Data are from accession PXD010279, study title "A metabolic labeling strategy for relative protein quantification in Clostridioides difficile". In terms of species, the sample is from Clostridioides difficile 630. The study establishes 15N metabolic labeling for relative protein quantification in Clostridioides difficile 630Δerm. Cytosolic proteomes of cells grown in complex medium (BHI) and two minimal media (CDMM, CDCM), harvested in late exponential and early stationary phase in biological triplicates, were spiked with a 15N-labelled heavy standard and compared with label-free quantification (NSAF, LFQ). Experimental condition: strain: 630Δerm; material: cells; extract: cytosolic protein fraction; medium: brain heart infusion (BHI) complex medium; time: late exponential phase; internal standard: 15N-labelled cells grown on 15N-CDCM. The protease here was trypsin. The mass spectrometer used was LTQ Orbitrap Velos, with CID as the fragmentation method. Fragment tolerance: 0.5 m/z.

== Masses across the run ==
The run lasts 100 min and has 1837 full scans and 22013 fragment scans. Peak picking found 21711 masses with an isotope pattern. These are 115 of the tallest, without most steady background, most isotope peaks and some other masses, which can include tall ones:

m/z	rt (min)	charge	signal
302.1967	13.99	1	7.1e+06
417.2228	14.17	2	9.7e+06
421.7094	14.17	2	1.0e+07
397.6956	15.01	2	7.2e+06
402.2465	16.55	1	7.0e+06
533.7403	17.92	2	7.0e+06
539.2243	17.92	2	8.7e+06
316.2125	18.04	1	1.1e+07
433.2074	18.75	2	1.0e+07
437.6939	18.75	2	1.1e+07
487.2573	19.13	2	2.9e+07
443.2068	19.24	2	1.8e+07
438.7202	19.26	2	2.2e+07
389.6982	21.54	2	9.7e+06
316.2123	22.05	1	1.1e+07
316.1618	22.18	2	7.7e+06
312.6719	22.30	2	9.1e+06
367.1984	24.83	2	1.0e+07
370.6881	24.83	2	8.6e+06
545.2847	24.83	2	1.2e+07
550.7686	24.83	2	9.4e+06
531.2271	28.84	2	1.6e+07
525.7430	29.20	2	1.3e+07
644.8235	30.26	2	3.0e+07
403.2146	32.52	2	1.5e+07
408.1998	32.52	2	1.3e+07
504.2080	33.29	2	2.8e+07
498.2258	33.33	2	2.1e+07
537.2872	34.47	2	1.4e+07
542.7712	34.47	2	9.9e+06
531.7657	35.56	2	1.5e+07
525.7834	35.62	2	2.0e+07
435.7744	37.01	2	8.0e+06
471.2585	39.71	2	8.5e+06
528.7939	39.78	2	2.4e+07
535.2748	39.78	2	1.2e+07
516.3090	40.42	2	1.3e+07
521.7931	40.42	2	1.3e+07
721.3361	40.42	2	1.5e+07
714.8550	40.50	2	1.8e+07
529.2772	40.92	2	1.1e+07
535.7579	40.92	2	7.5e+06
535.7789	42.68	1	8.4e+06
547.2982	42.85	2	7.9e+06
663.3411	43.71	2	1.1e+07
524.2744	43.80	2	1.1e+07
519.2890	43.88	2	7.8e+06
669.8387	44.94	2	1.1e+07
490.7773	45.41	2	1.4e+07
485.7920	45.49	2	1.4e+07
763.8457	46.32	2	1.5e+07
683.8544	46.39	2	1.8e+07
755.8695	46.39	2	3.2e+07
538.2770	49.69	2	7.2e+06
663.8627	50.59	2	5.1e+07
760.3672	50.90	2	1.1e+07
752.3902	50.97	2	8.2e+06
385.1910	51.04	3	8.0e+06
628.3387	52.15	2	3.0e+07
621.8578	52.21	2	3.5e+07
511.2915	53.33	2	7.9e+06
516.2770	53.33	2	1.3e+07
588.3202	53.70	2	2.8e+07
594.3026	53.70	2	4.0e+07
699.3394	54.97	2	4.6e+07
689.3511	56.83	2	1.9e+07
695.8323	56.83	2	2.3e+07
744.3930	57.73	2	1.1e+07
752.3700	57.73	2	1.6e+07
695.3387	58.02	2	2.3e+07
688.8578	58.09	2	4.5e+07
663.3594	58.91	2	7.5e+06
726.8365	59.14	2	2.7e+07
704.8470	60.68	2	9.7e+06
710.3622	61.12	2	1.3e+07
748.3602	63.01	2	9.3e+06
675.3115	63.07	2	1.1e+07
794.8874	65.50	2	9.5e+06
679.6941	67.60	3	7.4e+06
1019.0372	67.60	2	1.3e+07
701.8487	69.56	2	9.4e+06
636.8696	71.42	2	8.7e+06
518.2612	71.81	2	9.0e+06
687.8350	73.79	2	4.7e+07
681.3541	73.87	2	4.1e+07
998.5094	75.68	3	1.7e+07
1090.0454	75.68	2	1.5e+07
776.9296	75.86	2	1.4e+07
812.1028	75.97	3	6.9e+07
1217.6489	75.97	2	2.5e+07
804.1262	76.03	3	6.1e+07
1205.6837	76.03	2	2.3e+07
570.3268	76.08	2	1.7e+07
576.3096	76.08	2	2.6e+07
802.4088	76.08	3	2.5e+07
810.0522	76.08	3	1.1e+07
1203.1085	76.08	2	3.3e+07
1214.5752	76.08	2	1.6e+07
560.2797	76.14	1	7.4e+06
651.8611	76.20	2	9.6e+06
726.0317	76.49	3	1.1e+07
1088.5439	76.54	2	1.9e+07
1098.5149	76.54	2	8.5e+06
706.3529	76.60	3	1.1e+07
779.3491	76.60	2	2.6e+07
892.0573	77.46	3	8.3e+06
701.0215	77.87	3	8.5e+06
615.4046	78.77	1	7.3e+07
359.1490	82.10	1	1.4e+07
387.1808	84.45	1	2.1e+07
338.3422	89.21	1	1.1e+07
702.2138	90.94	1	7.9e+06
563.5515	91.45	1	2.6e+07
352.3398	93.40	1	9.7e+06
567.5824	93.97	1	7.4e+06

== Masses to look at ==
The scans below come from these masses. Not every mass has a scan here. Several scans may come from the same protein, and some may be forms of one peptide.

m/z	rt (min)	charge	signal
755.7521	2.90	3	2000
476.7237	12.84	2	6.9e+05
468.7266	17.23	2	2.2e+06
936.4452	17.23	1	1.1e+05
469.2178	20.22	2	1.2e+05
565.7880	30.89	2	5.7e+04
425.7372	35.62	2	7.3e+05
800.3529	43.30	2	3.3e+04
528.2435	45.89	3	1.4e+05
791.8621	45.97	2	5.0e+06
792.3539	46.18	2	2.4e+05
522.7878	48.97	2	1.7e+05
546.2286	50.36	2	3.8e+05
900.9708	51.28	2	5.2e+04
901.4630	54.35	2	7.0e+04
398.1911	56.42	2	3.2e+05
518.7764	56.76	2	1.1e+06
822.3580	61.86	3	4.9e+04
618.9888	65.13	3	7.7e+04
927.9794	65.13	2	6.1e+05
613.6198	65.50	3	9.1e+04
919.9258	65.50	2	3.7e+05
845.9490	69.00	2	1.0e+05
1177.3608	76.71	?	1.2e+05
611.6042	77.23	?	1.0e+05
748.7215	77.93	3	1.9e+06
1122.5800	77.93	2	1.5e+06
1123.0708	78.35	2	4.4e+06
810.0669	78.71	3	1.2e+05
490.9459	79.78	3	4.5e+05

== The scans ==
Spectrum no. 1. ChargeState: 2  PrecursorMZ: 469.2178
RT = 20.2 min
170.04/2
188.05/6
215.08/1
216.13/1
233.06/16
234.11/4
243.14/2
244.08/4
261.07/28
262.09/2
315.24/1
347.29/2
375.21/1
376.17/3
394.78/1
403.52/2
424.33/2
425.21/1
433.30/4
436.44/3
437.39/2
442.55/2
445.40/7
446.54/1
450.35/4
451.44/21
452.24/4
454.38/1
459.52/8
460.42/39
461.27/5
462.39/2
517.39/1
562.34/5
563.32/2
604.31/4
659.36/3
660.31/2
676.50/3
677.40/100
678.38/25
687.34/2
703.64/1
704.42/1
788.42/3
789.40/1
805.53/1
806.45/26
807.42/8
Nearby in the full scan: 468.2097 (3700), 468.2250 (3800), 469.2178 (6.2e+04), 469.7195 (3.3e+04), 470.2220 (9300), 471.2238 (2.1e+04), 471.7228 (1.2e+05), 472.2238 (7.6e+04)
Peak annotations:
y5	562.34
y6 +N(+0.98)	677.40
y7 +E	806.45
b2 +ME	261.07
b3 +N(+0.98)	376.17
y6-H2O	659.36
y7-H2O	788.42
b2-NH3	244.08
a2	233.06
precursor-H2O 2+	460.42
y5 isotope	563.32
y6 isotope	678.38
y7 isotope	807.42
What it could be: {"MEN(+0.98)TNLSK": "probable", "MENTN(+0.98)LSK": "unlikely"}
Localization is not certain.
Source protein: Valine--tRNA ligase (valS, Q180A1)

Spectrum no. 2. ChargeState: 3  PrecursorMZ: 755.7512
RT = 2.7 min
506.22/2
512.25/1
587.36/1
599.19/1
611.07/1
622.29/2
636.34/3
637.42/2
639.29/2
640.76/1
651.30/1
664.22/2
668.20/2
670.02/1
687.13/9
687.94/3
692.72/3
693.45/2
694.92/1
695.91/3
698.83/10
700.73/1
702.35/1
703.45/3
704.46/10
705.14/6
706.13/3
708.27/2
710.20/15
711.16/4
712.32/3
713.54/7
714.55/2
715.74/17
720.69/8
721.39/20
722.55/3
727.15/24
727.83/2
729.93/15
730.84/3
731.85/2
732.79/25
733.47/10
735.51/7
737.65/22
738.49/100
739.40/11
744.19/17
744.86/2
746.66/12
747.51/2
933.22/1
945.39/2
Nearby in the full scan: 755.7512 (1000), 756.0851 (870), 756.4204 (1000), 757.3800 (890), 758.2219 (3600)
Peak annotations: none made
What it could be: unidentified

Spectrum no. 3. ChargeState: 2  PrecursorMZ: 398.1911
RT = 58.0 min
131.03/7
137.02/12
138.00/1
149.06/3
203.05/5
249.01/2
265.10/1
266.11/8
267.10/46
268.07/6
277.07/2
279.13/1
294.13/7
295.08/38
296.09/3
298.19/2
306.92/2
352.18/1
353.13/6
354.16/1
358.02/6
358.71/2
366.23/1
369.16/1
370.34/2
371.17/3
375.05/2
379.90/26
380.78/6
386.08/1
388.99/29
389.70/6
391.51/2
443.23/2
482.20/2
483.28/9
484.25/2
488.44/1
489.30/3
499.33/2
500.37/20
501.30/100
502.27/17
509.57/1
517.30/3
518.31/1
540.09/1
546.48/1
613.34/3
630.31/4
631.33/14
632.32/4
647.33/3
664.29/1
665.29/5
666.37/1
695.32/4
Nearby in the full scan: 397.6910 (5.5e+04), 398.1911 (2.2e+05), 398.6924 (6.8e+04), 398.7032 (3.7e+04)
Peak annotations: none made
What it could be: no reliable match

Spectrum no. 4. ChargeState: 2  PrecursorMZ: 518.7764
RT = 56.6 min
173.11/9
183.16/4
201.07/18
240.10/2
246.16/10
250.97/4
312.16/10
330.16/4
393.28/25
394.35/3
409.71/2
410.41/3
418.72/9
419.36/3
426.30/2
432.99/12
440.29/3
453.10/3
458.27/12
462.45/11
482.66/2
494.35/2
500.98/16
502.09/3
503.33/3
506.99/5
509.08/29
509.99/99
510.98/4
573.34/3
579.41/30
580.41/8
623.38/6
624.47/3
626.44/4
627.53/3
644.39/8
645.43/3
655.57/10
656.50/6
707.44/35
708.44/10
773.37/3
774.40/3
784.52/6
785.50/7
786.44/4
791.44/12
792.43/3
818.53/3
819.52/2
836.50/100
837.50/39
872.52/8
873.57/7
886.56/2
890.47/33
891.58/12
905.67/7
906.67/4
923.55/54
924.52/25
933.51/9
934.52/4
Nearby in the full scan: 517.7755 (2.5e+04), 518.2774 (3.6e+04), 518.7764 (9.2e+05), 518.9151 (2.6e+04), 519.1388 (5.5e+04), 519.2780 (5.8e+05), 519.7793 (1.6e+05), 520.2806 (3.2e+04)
Peak annotations:
y2 +VK	246.16
y3 +F	393.28
y4 +W	579.41
y5 +Q	707.44
y6 +E	836.50
y6 2+	418.72
y7 +S	923.55
y7 2+	462.45
b2 +LS	201.07
b3 +E	330.16
b4 +Q	458.27
b5 +W	644.39
b6 +F	791.44
b7 +V	890.47
y6-H2O	818.53
b2-H2O	183.16
b3-H2O	312.16
b4-H2O	440.29
b6-H2O	773.37
b7-H2O	872.52
a2	173.11
precursor-H2O 2+	509.99
y3 isotope	394.35
y4 isotope	580.41
b5 isotope	645.43
y5 isotope	708.44
b6 isotope	792.43
y6 isotope	837.50
b7 isotope	891.58
y7 isotope	924.52
What it could be: {"LSEQWFVK": "confident"}
Source protein: Valine--tRNA ligase (valS, Q180A1)

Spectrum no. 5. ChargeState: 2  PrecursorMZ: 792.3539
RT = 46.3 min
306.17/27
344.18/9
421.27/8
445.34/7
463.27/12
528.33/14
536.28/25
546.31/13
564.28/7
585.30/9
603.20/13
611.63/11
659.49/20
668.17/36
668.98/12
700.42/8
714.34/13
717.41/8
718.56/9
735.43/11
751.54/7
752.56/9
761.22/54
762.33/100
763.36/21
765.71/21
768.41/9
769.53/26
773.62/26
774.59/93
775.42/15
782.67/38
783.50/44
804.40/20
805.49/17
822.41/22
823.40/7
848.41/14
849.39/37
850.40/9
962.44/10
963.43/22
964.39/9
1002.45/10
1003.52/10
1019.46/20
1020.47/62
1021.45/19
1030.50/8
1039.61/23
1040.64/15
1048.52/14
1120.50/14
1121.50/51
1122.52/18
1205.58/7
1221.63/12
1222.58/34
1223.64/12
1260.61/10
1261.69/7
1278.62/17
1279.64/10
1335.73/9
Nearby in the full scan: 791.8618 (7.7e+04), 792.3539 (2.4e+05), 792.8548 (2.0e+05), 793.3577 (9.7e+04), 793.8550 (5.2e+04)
Peak annotations:
y2 +MR	306.17
y3 +D	421.27
y4 +N(+0.98)	536.28
y6 +PE	762.33
y7 +S	849.39
y8 +N	963.43
y9 +G	1020.47
y10 +T	1121.50
y11 +T	1222.58
y12 +L	1335.73
y12 2+	668.17
b4	463.27
b5 +T	564.28
b7 +GN	735.43
b8 +S	822.41
b10 +PE	1048.52
b12 +N(+0.98)D	1278.62
y9-H2O	1002.45
y11-NH3	1205.58
b3-H2O	344.18
b4-H2O	445.34
b5-H2O	546.31
b7-H2O	717.41
b8-H2O	804.40
b10-H2O	1030.50
b12-H2O	1260.61
precursor-H2O 2+	783.50
y6 isotope	763.36
b8 isotope	823.40
y7 isotope	850.40
y8 isotope	964.39
y9 isotope	1021.45
y10 isotope	1122.52
y11 isotope	1223.64
b12 isotope	1279.64
What it could be: {"FTLTTGNSPEN(+0.98)DMR": "confident"}
Source protein: Valine--tRNA ligase (valS, Q180A1)

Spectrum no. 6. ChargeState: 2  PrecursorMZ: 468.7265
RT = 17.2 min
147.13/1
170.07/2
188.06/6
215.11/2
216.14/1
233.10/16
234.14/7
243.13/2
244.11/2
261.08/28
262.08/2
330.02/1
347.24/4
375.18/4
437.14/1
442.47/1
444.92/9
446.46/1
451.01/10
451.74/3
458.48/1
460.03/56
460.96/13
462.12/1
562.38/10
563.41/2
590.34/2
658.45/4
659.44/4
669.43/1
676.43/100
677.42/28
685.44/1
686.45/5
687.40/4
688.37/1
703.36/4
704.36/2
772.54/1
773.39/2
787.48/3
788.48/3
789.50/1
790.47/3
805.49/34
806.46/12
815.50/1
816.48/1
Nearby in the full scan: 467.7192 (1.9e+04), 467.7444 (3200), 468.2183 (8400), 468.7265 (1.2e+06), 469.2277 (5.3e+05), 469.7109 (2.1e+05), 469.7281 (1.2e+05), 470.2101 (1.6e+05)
Peak annotations:
y1 +K	147.13
y2 +S	234.14
y5 +TNL	562.38
y6 +N	676.43
y7 +E	805.49
b2 +ME	261.08
b3 +N	375.18
b6 +TNL	703.36
b7 +S	790.47
y6-H2O	658.45
y7-H2O	787.48
y7-NH3	788.48
b2-NH3	244.11
b6-NH3	686.45
b7-NH3	773.39
a2	233.10
precursor-H2O 2+	460.03
y5 isotope	563.41
y6 isotope	677.42
b6 isotope	704.36
y7-NH3 isotope	789.50
y7 isotope	806.46
What it could be: {"MENTNLSK": "confident"}
Source protein: Valine--tRNA ligase (valS, Q180A1)

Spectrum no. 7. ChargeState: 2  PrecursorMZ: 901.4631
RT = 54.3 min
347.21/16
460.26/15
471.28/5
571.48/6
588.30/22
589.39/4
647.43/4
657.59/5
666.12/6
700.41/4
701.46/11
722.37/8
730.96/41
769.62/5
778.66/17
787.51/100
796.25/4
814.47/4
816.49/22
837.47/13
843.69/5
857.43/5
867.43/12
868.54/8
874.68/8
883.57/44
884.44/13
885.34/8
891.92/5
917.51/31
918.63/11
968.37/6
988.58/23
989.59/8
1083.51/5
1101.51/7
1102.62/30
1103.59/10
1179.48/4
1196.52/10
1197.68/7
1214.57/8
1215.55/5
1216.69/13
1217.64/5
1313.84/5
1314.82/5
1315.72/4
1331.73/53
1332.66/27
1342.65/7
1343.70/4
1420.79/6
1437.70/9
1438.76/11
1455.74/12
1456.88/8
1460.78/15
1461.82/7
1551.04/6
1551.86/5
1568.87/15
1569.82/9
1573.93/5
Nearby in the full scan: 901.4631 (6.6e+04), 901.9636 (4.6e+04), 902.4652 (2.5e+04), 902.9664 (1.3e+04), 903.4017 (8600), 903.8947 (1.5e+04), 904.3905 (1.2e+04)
Peak annotations:
y3 +ISK	347.21
y4 +I	460.26
y5 +Q	588.30
y6 +I	701.46
y7 +D	816.49
y8 +T	917.51
y9 +A	988.58
y10 +N	1102.62
y11 +N	1216.69
y12 +N(+0.98)	1331.73
y13 +E	1460.78
y13 2+	730.96
y14 +L	1573.93
y14 2+	787.51
b4	471.28
b6 +N(+0.98)N	700.41
b7 +N	814.47
b10 +ATD	1101.51
b11 +I	1214.57
b12 +Q	1342.65
b13 +I	1455.74
b14 +I	1568.87
y5-NH3	571.48
y14-H2O 2+	778.66
b7-H2O	796.25
b8-H2O	867.43
b9-H2O	968.37
b10-H2O	1083.51
b11-H2O	1196.52
b13-H2O	1437.70
b13-NH3	1438.76
a8	857.43
y5 isotope	589.39
b8-H2O isotope	868.54
y8 isotope	918.63
y9 isotope	989.59
y10 isotope	1103.59
b11 isotope	1215.55
y11 isotope	1217.64
y12 isotope	1332.66
b12 isotope	1343.70
b13 isotope	1456.88
y13 isotope	1461.82
b14 isotope	1569.82
What it could be: {"EVLEN(+0.98)NNATDIQIISK": "possible", "EVLENN(+0.98)NATDIQIISK": "unlikely"}
Localization is not certain.
Source protein: Pyruvate kinase (pyk, Q180P2)

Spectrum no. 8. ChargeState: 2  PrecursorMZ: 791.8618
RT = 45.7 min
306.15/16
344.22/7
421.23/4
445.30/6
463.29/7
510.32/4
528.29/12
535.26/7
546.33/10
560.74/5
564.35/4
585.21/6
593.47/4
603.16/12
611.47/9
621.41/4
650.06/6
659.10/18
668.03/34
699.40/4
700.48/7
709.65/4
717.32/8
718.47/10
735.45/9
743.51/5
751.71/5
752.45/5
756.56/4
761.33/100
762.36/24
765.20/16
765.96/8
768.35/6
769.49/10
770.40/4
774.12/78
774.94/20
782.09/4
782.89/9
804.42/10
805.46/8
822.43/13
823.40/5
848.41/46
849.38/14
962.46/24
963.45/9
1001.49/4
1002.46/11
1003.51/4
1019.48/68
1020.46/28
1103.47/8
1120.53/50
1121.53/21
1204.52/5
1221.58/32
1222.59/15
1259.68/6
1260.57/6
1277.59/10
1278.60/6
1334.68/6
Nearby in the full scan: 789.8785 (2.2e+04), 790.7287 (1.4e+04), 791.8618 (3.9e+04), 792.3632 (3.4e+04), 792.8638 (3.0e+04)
Against scan 5, this peptide measures about 0.98 Da lighter. Shared peaks include that scan's b4, b5, b7, b8, y2, y3 and y12 2+.
Peak annotations:
y2 +MR	306.15
y3 +D	421.23
y4 +N	535.26
y6 +PE	761.33
y7 +S	848.41
y8 +N	962.46
y9 +G	1019.48
y9 2+	510.32
y10 +T	1120.53
y10 2+	560.74
y11 +T	1221.58
y11 2+	611.47
y12 +L	1334.68
y12 2+	668.03
b4	463.29
b5 +T	564.35
b6 +G	621.41
b7 +N	735.45
b8 +S	822.43
b12	1277.59
y9-H2O	1001.49
y9-NH3	1002.46
y10-NH3	1103.47
y11-NH3	1204.52
y12-H2O 2+	659.10
b3-H2O	344.22
b4-H2O	445.30
b5-H2O	546.33
b7-H2O	717.32
b8-H2O	804.42
b12-H2O	1259.68
b12-NH3	1260.57
a6	593.47
y13 2+ or b7-NH3	718.47
precursor-H2O 2+	782.89
y6 isotope	762.36
b8 isotope	823.40
y7 isotope	849.38
y8 isotope	963.45
y9-NH3 isotope	1003.51
y9 isotope	1020.46
y10 isotope	1121.53
y11 isotope	1222.59
b12 isotope	1278.60
What it could be: {"FTLTTGNSPENDMR": "confident"}
Source protein: Valine--tRNA ligase (valS, Q180A1)

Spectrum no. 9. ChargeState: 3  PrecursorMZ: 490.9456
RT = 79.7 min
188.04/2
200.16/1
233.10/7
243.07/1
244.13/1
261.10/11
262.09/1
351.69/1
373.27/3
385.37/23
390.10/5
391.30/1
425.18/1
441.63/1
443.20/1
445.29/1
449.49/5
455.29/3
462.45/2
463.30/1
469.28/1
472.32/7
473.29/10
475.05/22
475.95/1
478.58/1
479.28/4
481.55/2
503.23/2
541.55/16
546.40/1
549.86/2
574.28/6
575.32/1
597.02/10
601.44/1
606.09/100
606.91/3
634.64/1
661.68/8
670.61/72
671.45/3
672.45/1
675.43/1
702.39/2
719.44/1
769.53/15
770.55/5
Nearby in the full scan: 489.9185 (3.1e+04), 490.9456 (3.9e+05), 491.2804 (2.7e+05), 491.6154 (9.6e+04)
Peak annotations:
y3 +ILK	373.27
y7	769.53
y7 2+	385.37
y8 2+ +K	449.49
y10 2+ +LA	541.55
y11 2+ +E	606.09
y12 2+ +E	670.61
b2 +ME	261.10
b3 +E	390.10
b5 +LA	574.28
b10 2+	549.86
y11-H2O 2+	597.02
a2	233.10
b5 isotope	575.32
y7 isotope	770.55
What it could be: {"MEELAKPAIDILK": "confident"}
Source protein: Valine--tRNA ligase (valS, Q180A1)

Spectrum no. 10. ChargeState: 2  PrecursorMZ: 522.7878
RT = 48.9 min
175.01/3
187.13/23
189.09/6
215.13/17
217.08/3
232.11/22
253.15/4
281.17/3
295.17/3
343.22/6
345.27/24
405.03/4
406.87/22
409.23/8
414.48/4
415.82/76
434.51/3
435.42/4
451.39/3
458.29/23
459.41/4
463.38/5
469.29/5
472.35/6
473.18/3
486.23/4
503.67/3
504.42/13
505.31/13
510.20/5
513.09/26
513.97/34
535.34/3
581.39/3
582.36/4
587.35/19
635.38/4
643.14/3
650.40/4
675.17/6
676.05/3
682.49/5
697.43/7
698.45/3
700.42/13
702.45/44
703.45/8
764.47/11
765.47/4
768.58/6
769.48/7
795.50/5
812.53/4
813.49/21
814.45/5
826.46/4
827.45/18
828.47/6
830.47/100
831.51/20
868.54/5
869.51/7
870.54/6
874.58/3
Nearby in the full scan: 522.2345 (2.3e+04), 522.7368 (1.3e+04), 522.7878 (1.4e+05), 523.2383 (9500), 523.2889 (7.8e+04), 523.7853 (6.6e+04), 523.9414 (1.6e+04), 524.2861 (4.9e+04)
Peak annotations:
y2 +GR	232.11
y3 +I	345.27
y6 +DEI	702.45
y7 +Q	830.47
y7 2+	415.82
y8 2+ +L	472.35
b3 +TLQ	343.22
b6 +DEI	700.42
b7 +I	813.49
b8 +G	870.54
y7-H2O	812.53
y7-H2O 2+	406.87
b7-H2O	795.50
a2	187.13
b2 or y2-NH3	215.13
b4 or y4	458.29
b5 or y5	587.35
precursor-H2O 2+	513.97
y6 isotope	703.45
b7 isotope	814.45
y7 isotope	831.51
What it could be: {"TLQDEIIGR": "confident"}
Source protein: Trans-4-hydroxy-L-proline dehydratase (pflD, A0A031WDE4)

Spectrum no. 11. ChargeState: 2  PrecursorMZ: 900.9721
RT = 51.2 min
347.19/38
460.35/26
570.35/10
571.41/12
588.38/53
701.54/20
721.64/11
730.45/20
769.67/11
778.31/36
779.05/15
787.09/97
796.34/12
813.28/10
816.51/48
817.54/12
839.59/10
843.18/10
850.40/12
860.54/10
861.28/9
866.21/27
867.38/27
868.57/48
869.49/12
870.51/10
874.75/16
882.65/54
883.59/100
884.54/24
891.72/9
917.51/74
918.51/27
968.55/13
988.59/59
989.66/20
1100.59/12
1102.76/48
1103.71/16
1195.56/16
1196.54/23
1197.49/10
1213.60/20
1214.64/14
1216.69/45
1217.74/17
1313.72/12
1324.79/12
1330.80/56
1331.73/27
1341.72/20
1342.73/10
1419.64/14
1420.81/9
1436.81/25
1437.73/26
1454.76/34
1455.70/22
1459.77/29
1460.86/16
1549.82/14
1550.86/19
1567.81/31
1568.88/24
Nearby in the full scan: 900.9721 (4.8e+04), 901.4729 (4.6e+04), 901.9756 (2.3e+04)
Peak annotations:
y3 +ISK	347.19
y4 +I	460.35
y5 +Q	588.38
y6 +I	701.54
y7 +D	816.51
y8 +T	917.51
y9 +A	988.59
y10 +N	1102.76
y11 +N	1216.69
y12 +N	1330.80
y13 +E	1459.77
y13 2+	730.45
y14 2+ +L	787.09
b7	813.28
b10 +ATD	1100.59
b11 +I	1213.60
b12 +Q	1341.72
b13 +I	1454.76
b14 +I	1567.81
y5-H2O	570.35
y5-NH3	571.41
y12-NH3	1313.72
b7-NH3	796.34
b8-NH3	867.38
b9-NH3	968.55
b11-H2O	1195.56
b11-NH3	1196.54
b13-H2O	1436.81
b13-NH3	1437.73
b14-H2O	1549.82
b14-NH3	1550.86
y7 isotope	817.54
y8 isotope	918.51
y9 isotope	989.66
y10 isotope	1103.71
b11-NH3 isotope	1197.49
b11 isotope	1214.64
y11 isotope	1217.74
y12 isotope	1331.73
b12 isotope	1342.73
b13 isotope	1455.70
y13 isotope	1460.86
b14 isotope	1568.88
What it could be: {"EVLENNNATDIQIISK": "confident"}
Source protein: Pyruvate kinase (pyk, Q180P2)

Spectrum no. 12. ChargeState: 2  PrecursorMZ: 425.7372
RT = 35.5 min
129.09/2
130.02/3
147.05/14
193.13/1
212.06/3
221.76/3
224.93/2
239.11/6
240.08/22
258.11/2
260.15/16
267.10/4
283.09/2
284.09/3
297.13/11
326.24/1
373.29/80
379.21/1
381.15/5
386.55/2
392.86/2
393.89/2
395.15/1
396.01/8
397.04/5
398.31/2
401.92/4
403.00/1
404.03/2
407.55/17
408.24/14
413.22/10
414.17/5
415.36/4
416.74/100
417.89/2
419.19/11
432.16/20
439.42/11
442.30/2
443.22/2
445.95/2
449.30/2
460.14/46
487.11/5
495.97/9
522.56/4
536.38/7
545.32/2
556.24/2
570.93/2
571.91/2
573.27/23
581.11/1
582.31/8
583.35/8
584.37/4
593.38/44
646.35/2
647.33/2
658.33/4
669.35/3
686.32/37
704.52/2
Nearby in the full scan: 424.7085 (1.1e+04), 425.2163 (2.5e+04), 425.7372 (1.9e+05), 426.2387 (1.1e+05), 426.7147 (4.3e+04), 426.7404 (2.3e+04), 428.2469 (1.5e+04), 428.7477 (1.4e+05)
Peak annotations:
y1 +K	147.05
y2 +I	260.15
y3 +L	373.29
y4 +Y	536.38
y5 +G	593.38
y1-NH3	130.02
b2-H2O	240.08
b3-H2O	297.13
b4-H2O	460.14
b5-H2O	573.27
b6-H2O	686.32
precursor-H2O 2+	416.74
What it could be: {"EQGYLIK": "likely"}
Source protein: Valine--tRNA ligase (valS, Q180A1), if the peptide is right

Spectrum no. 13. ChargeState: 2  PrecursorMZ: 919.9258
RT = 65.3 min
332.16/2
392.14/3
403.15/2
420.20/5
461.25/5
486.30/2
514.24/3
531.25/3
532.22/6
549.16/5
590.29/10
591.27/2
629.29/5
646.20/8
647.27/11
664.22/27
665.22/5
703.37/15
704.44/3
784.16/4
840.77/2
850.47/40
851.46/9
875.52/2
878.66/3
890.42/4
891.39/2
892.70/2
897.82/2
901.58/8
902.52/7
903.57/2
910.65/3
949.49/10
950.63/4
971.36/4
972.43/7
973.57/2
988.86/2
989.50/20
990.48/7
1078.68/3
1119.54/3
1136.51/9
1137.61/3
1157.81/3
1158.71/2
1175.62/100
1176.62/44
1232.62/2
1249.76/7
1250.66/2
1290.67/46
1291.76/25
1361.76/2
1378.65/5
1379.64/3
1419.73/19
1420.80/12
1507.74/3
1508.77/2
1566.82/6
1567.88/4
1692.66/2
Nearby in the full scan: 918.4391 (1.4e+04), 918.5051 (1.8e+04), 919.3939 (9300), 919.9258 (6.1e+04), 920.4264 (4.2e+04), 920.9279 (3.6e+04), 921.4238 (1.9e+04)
Peak annotations:
y3 +GQK	332.16
y4 +E	461.25
y5 +E	590.29
y6 +L	703.37
y7 +F	850.47
y8 +V	949.49
y9 +E	1078.68
y10 +P	1175.62
y11 +D	1290.67
y12 +E	1419.73
y13 +F	1566.82
b4	420.20
b5 +E	549.16
b6 +D	664.22
b8 +PE	890.42
b9 +V	989.50
b10 +F	1136.51
b12 +LE	1378.65
b13 +E	1507.74
b15 +GQ	1692.66
b4-NH3	403.15
b5-H2O	531.25
b5-NH3	532.22
b6-H2O	646.20
b6-NH3	647.27
b9-H2O	971.36
b9-NH3	972.43
b10-NH3	1119.54
b11-NH3	1232.62
b12-NH3	1361.76
a4	392.14
y5 isotope	591.27
b6 isotope	665.22
y6 isotope	704.44
y7 isotope	851.46
b8 isotope	891.39
y8 isotope	950.63
b9-NH3 isotope	973.57
b9 isotope	990.48
b10 isotope	1137.61
y10 isotope	1176.62
y11 isotope	1291.76
b12 isotope	1379.64
y12 isotope	1420.80
b13 isotope	1508.77
y13 isotope	1567.88
What it could be: {"TGNFEDPEVFLEEGQK": "confident"}
Source protein: Pyruvate kinase (pyk, Q180P2)

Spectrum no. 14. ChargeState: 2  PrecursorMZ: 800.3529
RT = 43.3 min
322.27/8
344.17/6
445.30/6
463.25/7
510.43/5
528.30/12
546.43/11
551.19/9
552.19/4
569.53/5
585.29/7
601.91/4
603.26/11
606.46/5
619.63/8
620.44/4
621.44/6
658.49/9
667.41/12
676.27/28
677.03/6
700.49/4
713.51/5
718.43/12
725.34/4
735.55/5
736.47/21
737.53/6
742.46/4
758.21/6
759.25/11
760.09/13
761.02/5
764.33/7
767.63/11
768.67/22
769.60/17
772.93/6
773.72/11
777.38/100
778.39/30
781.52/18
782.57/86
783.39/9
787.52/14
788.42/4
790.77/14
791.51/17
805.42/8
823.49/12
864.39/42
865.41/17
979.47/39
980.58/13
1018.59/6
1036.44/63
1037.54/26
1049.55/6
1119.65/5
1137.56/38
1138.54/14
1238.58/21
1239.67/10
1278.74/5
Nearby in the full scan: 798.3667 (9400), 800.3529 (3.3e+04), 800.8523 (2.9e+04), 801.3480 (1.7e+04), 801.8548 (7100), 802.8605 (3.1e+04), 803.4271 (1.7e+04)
Against scan 5, this peptide measures about 16.00 Da heavier. The peaks in common include scan 5's b4 and b12. Moved by the same mass: scan 5's y2 to 322.27, y8 to 979.47, y9 to 1036.44, y10 to 1137.56, y11 to 1238.58.
Peak annotations:
y2 +M(+15.99)R	322.27
y4 +ND	551.19
y6 +PE	777.38
y7 +S	864.39
y8 +N(+0.98)	979.47
y9 +G	1036.44
y10 +T	1137.56
y10 2+	569.53
y11 +T	1238.58
b4	463.25
b6 +TG	621.44
b7 +N(+0.98)	736.47
b8 +S	823.49
b10 +PE	1049.55
b12 +ND	1278.74
y9-H2O	1018.59
y10-H2O	1119.65
y12-H2O 2+	667.41
b3-H2O	344.17
b4-H2O	445.30
b5-H2O	546.43
b7-H2O	718.43
b8-H2O	805.42
precursor-H2O 2+	791.51
y4 isotope	552.19
b7 isotope	737.53
y6 isotope	778.39
y7 isotope	865.41
y8 isotope	980.58
y9 isotope	1037.54
y10 isotope	1138.54
y11 isotope	1239.67
What it could be: {"FTLTTGN(+0.98)SPENDM(+15.99)R": "confident"}
Source protein: Valine--tRNA ligase (valS, Q180A1)

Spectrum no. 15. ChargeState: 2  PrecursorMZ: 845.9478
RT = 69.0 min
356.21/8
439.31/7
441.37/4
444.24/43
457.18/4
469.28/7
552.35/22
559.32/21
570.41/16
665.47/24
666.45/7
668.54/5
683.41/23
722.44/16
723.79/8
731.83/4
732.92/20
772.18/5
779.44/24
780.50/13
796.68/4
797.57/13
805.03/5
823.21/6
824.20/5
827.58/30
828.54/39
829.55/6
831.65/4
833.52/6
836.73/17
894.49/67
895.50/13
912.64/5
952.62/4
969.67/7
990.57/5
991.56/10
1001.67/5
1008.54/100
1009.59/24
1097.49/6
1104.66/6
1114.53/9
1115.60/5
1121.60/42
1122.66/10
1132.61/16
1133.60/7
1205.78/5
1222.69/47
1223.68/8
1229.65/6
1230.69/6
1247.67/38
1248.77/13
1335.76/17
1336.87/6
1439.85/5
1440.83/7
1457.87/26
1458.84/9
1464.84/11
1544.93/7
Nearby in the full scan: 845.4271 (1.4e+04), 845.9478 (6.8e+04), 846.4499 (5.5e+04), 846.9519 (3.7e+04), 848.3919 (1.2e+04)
Peak annotations:
y4	444.24
y5 +D	559.32
y6 +Y	722.44
y7 +G	779.44
y8 +N(+0.98)	894.49
y9 +N	1008.54
y10 +L	1121.60
y11 +T	1222.69
y12 +L	1335.76
y12 2+	668.54
y13 +E	1464.84
y13 2+	732.92
b3 +ILE	356.21
b4 +L	469.28
b5 +T	570.41
b6 +L	683.41
b7 +N	797.57
b8 +N(+0.98)	912.64
b9 +G	969.67
b10 +Y	1132.61
b11 +D	1247.67
b13 +PI	1457.87
b14 +S	1544.93
y9-H2O	990.57
y9-NH3	991.56
b5-H2O	552.35
b6-H2O	665.47
b9-NH3	952.62
b11-H2O	1229.65
b13-H2O	1439.85
b13-NH3	1440.83
a4	441.37
y9 isotope	1009.59
y10 isotope	1122.66
b10 isotope	1133.60
y11 isotope	1223.68
b11 isotope	1248.77
y12 isotope	1336.87
b13 isotope	1458.84
What it could be: {"ILELTLNN(+0.98)GYDPISK": "confident"}
Source protein: Trans-4-hydroxy-L-proline dehydratase (pflD, A0A031WDE4)

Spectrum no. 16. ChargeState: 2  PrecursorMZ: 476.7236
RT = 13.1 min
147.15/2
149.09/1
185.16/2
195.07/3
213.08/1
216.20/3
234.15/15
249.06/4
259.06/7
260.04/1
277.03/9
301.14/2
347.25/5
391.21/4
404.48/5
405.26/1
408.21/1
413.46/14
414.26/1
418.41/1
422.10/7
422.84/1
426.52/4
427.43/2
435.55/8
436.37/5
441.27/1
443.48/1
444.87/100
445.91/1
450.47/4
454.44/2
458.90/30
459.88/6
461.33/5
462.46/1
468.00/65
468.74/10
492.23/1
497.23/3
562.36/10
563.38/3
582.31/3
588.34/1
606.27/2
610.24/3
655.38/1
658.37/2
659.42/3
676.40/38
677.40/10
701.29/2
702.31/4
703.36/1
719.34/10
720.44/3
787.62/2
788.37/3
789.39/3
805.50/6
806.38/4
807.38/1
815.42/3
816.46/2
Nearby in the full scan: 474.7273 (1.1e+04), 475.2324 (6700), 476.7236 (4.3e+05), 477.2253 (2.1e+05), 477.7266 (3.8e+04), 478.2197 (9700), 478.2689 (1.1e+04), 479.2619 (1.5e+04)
Compared with scan 6, the neutral mass is about 15.99 Da heavier. Shared peaks include scan 6's y2, y5, y6 and y7. Moved by the same mass: scan 6's b2 to 277.03, b3 to 391.21, b6 to 719.34, b7 to 806.38.
Peak annotations:
y2 +SK	234.15
y3 +L	347.25
y4 +N	461.33
y5 +T	562.36
y6 +N	676.40
y7 +E	805.50
b2 +M(+15.99)E	277.03
b3 +N	391.21
b6 +TNL	719.34
b7 +S	806.38
y2-H2O	216.20
y6-NH3	659.42
b2-H2O	259.06
b6-NH3	702.31
b7-NH3	789.39
a2	249.06
precursor-H2O 2+	468.00
y4 isotope	462.46
y5 isotope	563.38
y6 isotope	677.40
b6-NH3 isotope	703.36
b6 isotope	720.44
b7 isotope	807.38
What it could be: {"M(+15.99)ENTNLSK": "confident"}
Source protein: Valine--tRNA ligase (valS, Q180A1)

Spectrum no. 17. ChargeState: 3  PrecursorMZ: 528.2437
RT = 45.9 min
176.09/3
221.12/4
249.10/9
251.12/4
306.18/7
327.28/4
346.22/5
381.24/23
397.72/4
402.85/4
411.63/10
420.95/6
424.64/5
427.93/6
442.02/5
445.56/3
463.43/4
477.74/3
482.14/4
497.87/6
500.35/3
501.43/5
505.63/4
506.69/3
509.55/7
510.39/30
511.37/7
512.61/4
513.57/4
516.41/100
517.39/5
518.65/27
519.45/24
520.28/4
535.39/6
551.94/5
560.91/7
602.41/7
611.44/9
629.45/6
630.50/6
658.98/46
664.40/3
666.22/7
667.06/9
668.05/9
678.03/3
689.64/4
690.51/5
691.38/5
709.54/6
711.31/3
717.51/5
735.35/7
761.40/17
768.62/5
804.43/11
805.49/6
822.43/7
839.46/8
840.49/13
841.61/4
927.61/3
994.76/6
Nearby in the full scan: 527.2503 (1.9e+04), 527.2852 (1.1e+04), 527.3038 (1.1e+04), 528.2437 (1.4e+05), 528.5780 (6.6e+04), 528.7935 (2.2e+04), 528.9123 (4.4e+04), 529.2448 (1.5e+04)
Same neutral mass as scan 8, at another charge and at about the same time. Shared peaks include that scan's b8, y2, y4, y6, y9 2+, y10 2+, y11 2+ and y12 2+.
Peak annotations:
y2 +MR	306.18
y4 +ND	535.39
y5 +E	664.40
y6 +P	761.40
y6 2+	381.24
y9 2+ +GNS	510.39
y10 2+ +T	560.91
y11 2+ +T	611.44
y12 2+ +L	668.05
b2 +FT	249.10
b7	735.35
b8 +S	822.43
b8 2+	411.63
y12-H2O 2+	658.98
b8-H2O	804.43
a2	221.12
b8-H2O isotope	805.49
What it could be: {"FTLTTGNSPENDMR": "confident"}
Source protein: Valine--tRNA ligase (valS, Q180A1)

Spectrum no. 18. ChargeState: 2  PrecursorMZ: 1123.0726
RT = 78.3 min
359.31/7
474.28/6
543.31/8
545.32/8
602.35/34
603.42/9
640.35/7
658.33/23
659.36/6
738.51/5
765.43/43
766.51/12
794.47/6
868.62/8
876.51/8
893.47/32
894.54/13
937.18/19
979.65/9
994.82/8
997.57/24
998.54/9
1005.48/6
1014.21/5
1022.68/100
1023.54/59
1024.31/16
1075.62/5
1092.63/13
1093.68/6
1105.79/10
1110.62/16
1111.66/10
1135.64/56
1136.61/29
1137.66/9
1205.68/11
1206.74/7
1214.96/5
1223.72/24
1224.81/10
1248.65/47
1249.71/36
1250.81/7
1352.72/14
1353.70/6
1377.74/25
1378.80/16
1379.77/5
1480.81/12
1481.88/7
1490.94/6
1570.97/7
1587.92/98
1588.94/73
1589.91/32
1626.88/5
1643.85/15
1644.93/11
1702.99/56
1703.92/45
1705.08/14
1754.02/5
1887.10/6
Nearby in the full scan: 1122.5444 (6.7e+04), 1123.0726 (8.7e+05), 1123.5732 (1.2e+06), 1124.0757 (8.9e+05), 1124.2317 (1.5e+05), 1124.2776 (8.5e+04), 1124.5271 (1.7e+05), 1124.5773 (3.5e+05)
Peak annotations:
y3 +ALR	359.31
y4 +D	474.28
y5 +A	545.32
y6 +G	602.35
y7 +Y	765.43
y8 +Q	893.47
y9 +E	1022.68
y10 +I	1135.64
y11 +I	1248.65
y12 +E	1377.74
y13 +L	1490.94
y14 +P	1587.92
y14 2+	794.47
y15 +D	1702.99
y17 2+ +GI	937.18
y18 2+ +N(+0.98)	994.82
b6	543.31
b7 +D	658.33
b9 +PL	868.62
b10 +E	997.57
b11 +I	1110.62
b12 +I	1223.72
b13 +E	1352.72
b14 +Q	1480.81
b15 +Y	1643.85
b18 +GAD	1887.10
y8-NH3	876.51
y9-NH3	1005.48
y14-NH3	1570.97
y19-H2O 2+	1014.21
b7-H2O	640.35
b8-NH3	738.51
b11-H2O	1092.63
b12-H2O	1205.68
b15-NH3	1626.88
b17-H2O	1754.02
y6 isotope	603.42
b7 isotope	659.36
y7 isotope	766.51
y8 isotope	894.54
b10 isotope	998.54
y9 isotope	1023.54
b11 isotope	1111.66
y10 isotope	1136.61
b12 isotope	1224.81
y11 isotope	1249.71
b13 isotope	1353.70
y12 isotope	1378.80
b14 isotope	1481.88
y14 isotope	1588.94
b15 isotope	1644.93
y15 isotope	1703.92
What it could be: {"SLGN(+0.98)GIDPLEIIEQYGADALR": "probable"}
Source protein: Valine--tRNA ligase (valS, Q180A1)

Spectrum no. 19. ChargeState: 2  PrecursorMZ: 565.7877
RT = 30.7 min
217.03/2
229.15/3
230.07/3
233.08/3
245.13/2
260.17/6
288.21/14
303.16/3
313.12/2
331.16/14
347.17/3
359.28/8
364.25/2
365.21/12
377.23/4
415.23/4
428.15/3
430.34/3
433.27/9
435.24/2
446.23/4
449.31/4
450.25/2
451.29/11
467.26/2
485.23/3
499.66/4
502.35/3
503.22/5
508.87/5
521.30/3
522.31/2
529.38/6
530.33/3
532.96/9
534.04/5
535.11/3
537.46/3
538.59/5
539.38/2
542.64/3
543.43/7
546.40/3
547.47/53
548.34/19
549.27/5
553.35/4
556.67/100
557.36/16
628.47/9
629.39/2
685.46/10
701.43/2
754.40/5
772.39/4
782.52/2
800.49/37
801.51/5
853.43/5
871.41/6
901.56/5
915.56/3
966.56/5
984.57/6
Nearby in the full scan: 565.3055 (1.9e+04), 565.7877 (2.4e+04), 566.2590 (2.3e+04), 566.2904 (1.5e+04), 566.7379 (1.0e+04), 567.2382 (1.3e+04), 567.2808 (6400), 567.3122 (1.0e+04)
Peak annotations:
y2 +IK	260.17
y3 +V	359.28
y4 +A	430.34
y6 +PT	628.47
y7 +G	685.46
y8 +N(+0.98)	800.49
y9 +T	901.56
y9 2+	451.29
b3 +GGD	230.07
b4 +T	331.16
b5 +N(+0.98)	446.23
b6 +G	503.22
b8 +PT	701.43
b9 +A	772.39
b10 +V	871.41
b11 +I	984.57
y8-H2O	782.52
b4-H2O	313.12
b5-H2O	428.15
b6-H2O	485.23
b9-H2O	754.40
b10-H2O	853.43
b11-H2O	966.56
a4	303.16
precursor-H2O 2+	556.67
y6 isotope	629.39
y8 isotope	801.51
What it could be: {"GGDTN(+0.98)GPTAVIK": "confident"}
Source protein: Trans-4-hydroxy-L-proline dehydratase (pflD, A0A031WDE4)

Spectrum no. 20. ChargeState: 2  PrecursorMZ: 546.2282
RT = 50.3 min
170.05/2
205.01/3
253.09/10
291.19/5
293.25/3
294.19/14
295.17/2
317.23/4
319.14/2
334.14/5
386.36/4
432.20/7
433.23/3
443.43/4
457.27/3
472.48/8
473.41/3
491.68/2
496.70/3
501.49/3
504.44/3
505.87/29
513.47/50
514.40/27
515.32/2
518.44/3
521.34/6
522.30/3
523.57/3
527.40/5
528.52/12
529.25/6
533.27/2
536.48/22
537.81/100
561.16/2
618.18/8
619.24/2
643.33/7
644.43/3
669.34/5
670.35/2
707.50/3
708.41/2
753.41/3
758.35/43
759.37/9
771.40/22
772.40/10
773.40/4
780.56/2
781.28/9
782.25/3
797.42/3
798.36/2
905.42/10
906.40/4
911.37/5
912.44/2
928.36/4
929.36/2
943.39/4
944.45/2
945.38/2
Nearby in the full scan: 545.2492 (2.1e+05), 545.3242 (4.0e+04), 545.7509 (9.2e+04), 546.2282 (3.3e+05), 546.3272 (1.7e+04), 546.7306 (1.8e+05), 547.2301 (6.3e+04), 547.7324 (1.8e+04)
Peak annotations:
y2 +FK	294.19
y3 +Y	457.27
y5 +EG	643.33
y6 +D	758.35
y7 +M(+15.99)	905.42
b2 +WM(+15.99)	334.14
b7	945.38
b5-NH3	618.18
b6-NH3	781.28
b5-NH3 isotope	619.24
y5 isotope	644.43
y6 isotope	759.37
b6-NH3 isotope	782.25
y7 isotope	906.40
What it could be: {"WM(+15.99)DEGYFK": "confident"}
Source protein: Valine--tRNA ligase (valS, Q180A1)

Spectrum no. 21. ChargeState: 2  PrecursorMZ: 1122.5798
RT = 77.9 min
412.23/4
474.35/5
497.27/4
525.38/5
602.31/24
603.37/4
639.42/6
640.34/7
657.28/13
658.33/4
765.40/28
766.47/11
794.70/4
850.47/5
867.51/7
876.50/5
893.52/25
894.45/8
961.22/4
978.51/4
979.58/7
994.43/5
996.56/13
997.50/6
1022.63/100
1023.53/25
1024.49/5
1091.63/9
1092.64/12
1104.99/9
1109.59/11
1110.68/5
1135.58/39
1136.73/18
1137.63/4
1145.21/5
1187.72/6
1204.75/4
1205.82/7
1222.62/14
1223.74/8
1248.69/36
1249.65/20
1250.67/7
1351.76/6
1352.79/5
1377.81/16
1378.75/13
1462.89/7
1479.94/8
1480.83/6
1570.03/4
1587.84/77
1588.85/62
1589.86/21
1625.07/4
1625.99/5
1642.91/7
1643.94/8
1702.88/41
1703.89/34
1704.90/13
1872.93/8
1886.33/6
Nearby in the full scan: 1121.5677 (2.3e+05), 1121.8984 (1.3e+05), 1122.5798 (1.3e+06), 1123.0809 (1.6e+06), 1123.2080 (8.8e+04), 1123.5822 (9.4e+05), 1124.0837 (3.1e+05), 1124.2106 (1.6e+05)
Relative to scan 18, the neutral mass is about 0.99 Da lighter. The peaks in common include scan 18's y6, y7, y8, y10, y11, y12, y14 and y15.
Peak annotations:
y4	474.35
y6 +GA	602.31
y7 +Y	765.40
y8 +Q	893.52
y10 +IE	1135.58
y11 +I	1248.69
y12 +E	1377.81
y14 +PL	1587.84
y15 +D	1702.88
y17 +GI	1872.93
b7	657.28
b9 +PL	867.51
b10 +E	996.56
b11 +I	1109.59
b12 +I	1222.62
b13 +E	1351.76
b14 +Q	1479.94
b15 +Y	1642.91
y8-NH3	876.50
b5-NH3	412.23
b6-NH3	525.38
b7-H2O	639.42
b7-NH3	640.34
b9-NH3	850.47
b10-H2O	978.51
b10-NH3	979.58
b11-H2O	1091.63
b11-NH3	1092.64
b12-H2O	1204.75
b14-NH3	1462.89
y9 or y19 2+	1022.63
y6 isotope	603.37
b7 isotope	658.33
y7 isotope	766.47
y8 isotope	894.45
b10 isotope	997.50
b11 isotope	1110.68
y10 isotope	1136.73
b12 isotope	1223.74
y11 isotope	1249.65
b13 isotope	1352.79
y12 isotope	1378.75
b14 isotope	1480.83
y14 isotope	1588.85
b15 isotope	1643.94
y15 isotope	1703.89
What it could be: {"SLGNGIDPLEIIEQYGADALR": "confident"}
Source protein: Valine--tRNA ligase (valS, Q180A1)

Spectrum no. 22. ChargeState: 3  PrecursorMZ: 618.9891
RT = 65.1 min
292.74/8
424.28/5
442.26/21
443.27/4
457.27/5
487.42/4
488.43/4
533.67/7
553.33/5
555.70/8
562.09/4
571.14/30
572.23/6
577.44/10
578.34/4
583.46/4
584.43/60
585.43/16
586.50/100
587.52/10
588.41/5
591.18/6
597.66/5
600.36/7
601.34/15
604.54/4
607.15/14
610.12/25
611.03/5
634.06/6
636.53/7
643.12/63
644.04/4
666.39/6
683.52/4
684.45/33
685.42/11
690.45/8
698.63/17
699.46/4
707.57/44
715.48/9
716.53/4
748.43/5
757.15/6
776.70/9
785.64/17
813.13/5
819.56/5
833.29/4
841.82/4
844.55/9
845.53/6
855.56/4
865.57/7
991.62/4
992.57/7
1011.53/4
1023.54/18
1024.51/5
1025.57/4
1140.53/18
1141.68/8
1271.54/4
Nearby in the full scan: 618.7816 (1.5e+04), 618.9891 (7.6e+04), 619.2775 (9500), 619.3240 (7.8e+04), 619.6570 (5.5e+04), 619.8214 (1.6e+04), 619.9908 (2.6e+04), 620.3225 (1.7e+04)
Peak annotations:
y5	584.43
y5 2+	292.74
y6 +M	715.48
y7 +E	844.55
y10 2+ +PTE	586.50
y11 2+ +I	643.12
y12 2+ +E	707.57
y13 2+ +V	757.15
y14 2+ +G	785.64
b5	442.26
b7 +EI	684.45
b10 +PTE	1011.53
b11 +E	1140.53
b11 2+	571.14
b12 +M	1271.54
b12 2+	636.53
y10-H2O 2+	577.44
y12-H2O 2+	698.63
y14-H2O 2+	776.70
b5-H2O	424.28
b6-H2O	553.33
b7-H2O	666.39
b5 isotope	443.27
y5 isotope	585.43
b7 isotope	685.42
y6 isotope	716.53
b11 isotope	1141.68
What it could be: {"GDLGVEIPTEEMPIVQK": "confident"}
Source protein: Pyruvate kinase (pyk, Q180P2)

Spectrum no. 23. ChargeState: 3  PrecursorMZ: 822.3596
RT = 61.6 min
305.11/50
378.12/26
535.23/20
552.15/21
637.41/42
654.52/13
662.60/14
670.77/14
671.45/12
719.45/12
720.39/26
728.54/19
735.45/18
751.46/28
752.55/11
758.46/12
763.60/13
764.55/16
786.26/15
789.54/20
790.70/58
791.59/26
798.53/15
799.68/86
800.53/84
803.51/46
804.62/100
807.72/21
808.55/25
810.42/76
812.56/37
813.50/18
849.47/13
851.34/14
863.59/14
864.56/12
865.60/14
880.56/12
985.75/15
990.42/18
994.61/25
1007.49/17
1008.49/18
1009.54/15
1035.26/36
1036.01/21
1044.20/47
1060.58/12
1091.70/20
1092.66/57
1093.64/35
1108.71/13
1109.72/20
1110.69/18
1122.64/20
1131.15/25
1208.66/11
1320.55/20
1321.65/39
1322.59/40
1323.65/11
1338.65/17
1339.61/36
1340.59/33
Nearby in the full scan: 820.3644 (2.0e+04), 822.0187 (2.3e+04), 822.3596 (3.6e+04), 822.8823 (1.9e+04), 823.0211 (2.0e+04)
Peak annotations:
y3 +C(+71.04)GK	378.12
y6 +NEV	720.39
y7 +M	851.34
y14 2+	808.55
y15 2+ +N	865.60
b6	735.45
b7 +N	849.47
b11 2+	670.77
b12 2+ +D	728.54
b14 2+ +GT	807.72
b17 2+ +MNE	994.61
b18 2+ +V	1044.20
b19 2+ +C(+71.04)	1131.15
b12-H2O 2+	719.45
b14-H2O 2+	798.53
What it could be: {"HNLEQLNTM(+15.99)NEDGTMNEVC(+71.04)GK as its M+1 isotope": "confident"}
Source protein: Valine--tRNA ligase (valS, Q180A1)

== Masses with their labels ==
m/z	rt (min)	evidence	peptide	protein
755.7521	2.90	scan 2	unassigned	-
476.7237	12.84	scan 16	M(+15.99)ENTNLSK	valS
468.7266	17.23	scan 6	MENTNLSK	valS
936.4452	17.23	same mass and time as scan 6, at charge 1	MENTNLSK	valS
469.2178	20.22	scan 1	MEN(+0.98)TNLSK (site uncertain)	valS
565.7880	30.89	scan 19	GGDTN(+0.98)GPTAVIK	pflD
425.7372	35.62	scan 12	EQGYLIK (uncertain)	valS, if the peptide is right
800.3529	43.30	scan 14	FTLTTGN(+0.98)SPENDM(+15.99)R	valS
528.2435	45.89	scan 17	FTLTTGNSPENDMR	valS
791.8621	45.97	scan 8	FTLTTGNSPENDMR	valS
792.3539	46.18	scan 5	FTLTTGNSPEN(+0.98)DMR	valS
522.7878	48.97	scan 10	TLQDEIIGR	pflD
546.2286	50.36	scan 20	WM(+15.99)DEGYFK	valS
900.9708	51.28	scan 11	EVLENNNATDIQIISK	pyk
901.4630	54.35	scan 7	EVLEN(+0.98)NNATDIQIISK (site uncertain)	pyk
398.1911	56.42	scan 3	unassigned	-
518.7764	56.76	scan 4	LSEQWFVK	valS
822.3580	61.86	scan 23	HNLEQLNTM(+15.99)NEDGTMNEVC(+71.04)GK as its M+1 isotope	valS
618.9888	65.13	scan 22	GDLGVEIPTEEMPIVQK	pyk
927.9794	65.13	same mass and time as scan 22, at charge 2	GDLGVEIPTEEMPIVQK	pyk
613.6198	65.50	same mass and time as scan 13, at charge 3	TGNFEDPEVFLEEGQK	pyk
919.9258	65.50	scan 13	TGNFEDPEVFLEEGQK	pyk
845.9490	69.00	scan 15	ILELTLNN(+0.98)GYDPISK	pflD
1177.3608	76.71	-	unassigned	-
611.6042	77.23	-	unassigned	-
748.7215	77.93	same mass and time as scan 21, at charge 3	SLGNGIDPLEIIEQYGADALR	valS
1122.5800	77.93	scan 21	SLGNGIDPLEIIEQYGADALR	valS
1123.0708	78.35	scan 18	SLGN(+0.98)GIDPLEIIEQYGADALR	valS
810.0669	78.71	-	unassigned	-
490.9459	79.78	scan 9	MEELAKPAIDILK	valS

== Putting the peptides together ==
- Scans 1, 4, 5, 6, 8, 9, 14, 16, 17, 18, 20, 21 and 23: 7 peptides of Valine--tRNA ligase (valS, Q180A1). These scans cover residues 1-8, 23-30, 292-312, 359-379 and 531-565 of its 888 residues. Scan 12 may belong here too.
- Scans 7, 11, 13 and 22: 3 peptides of Pyruvate kinase (pyk, Q180P2). These scans cover residues 78-93, 207-222 and 247-263 of its 586 residues.
- Scans 10, 15 and 19: 3 peptides of Trans-4-hydroxy-L-proline dehydratase (pflD, A0A031WDE4). These scans cover residues 456-470, 677-688 and 776-784 of its 789 residues.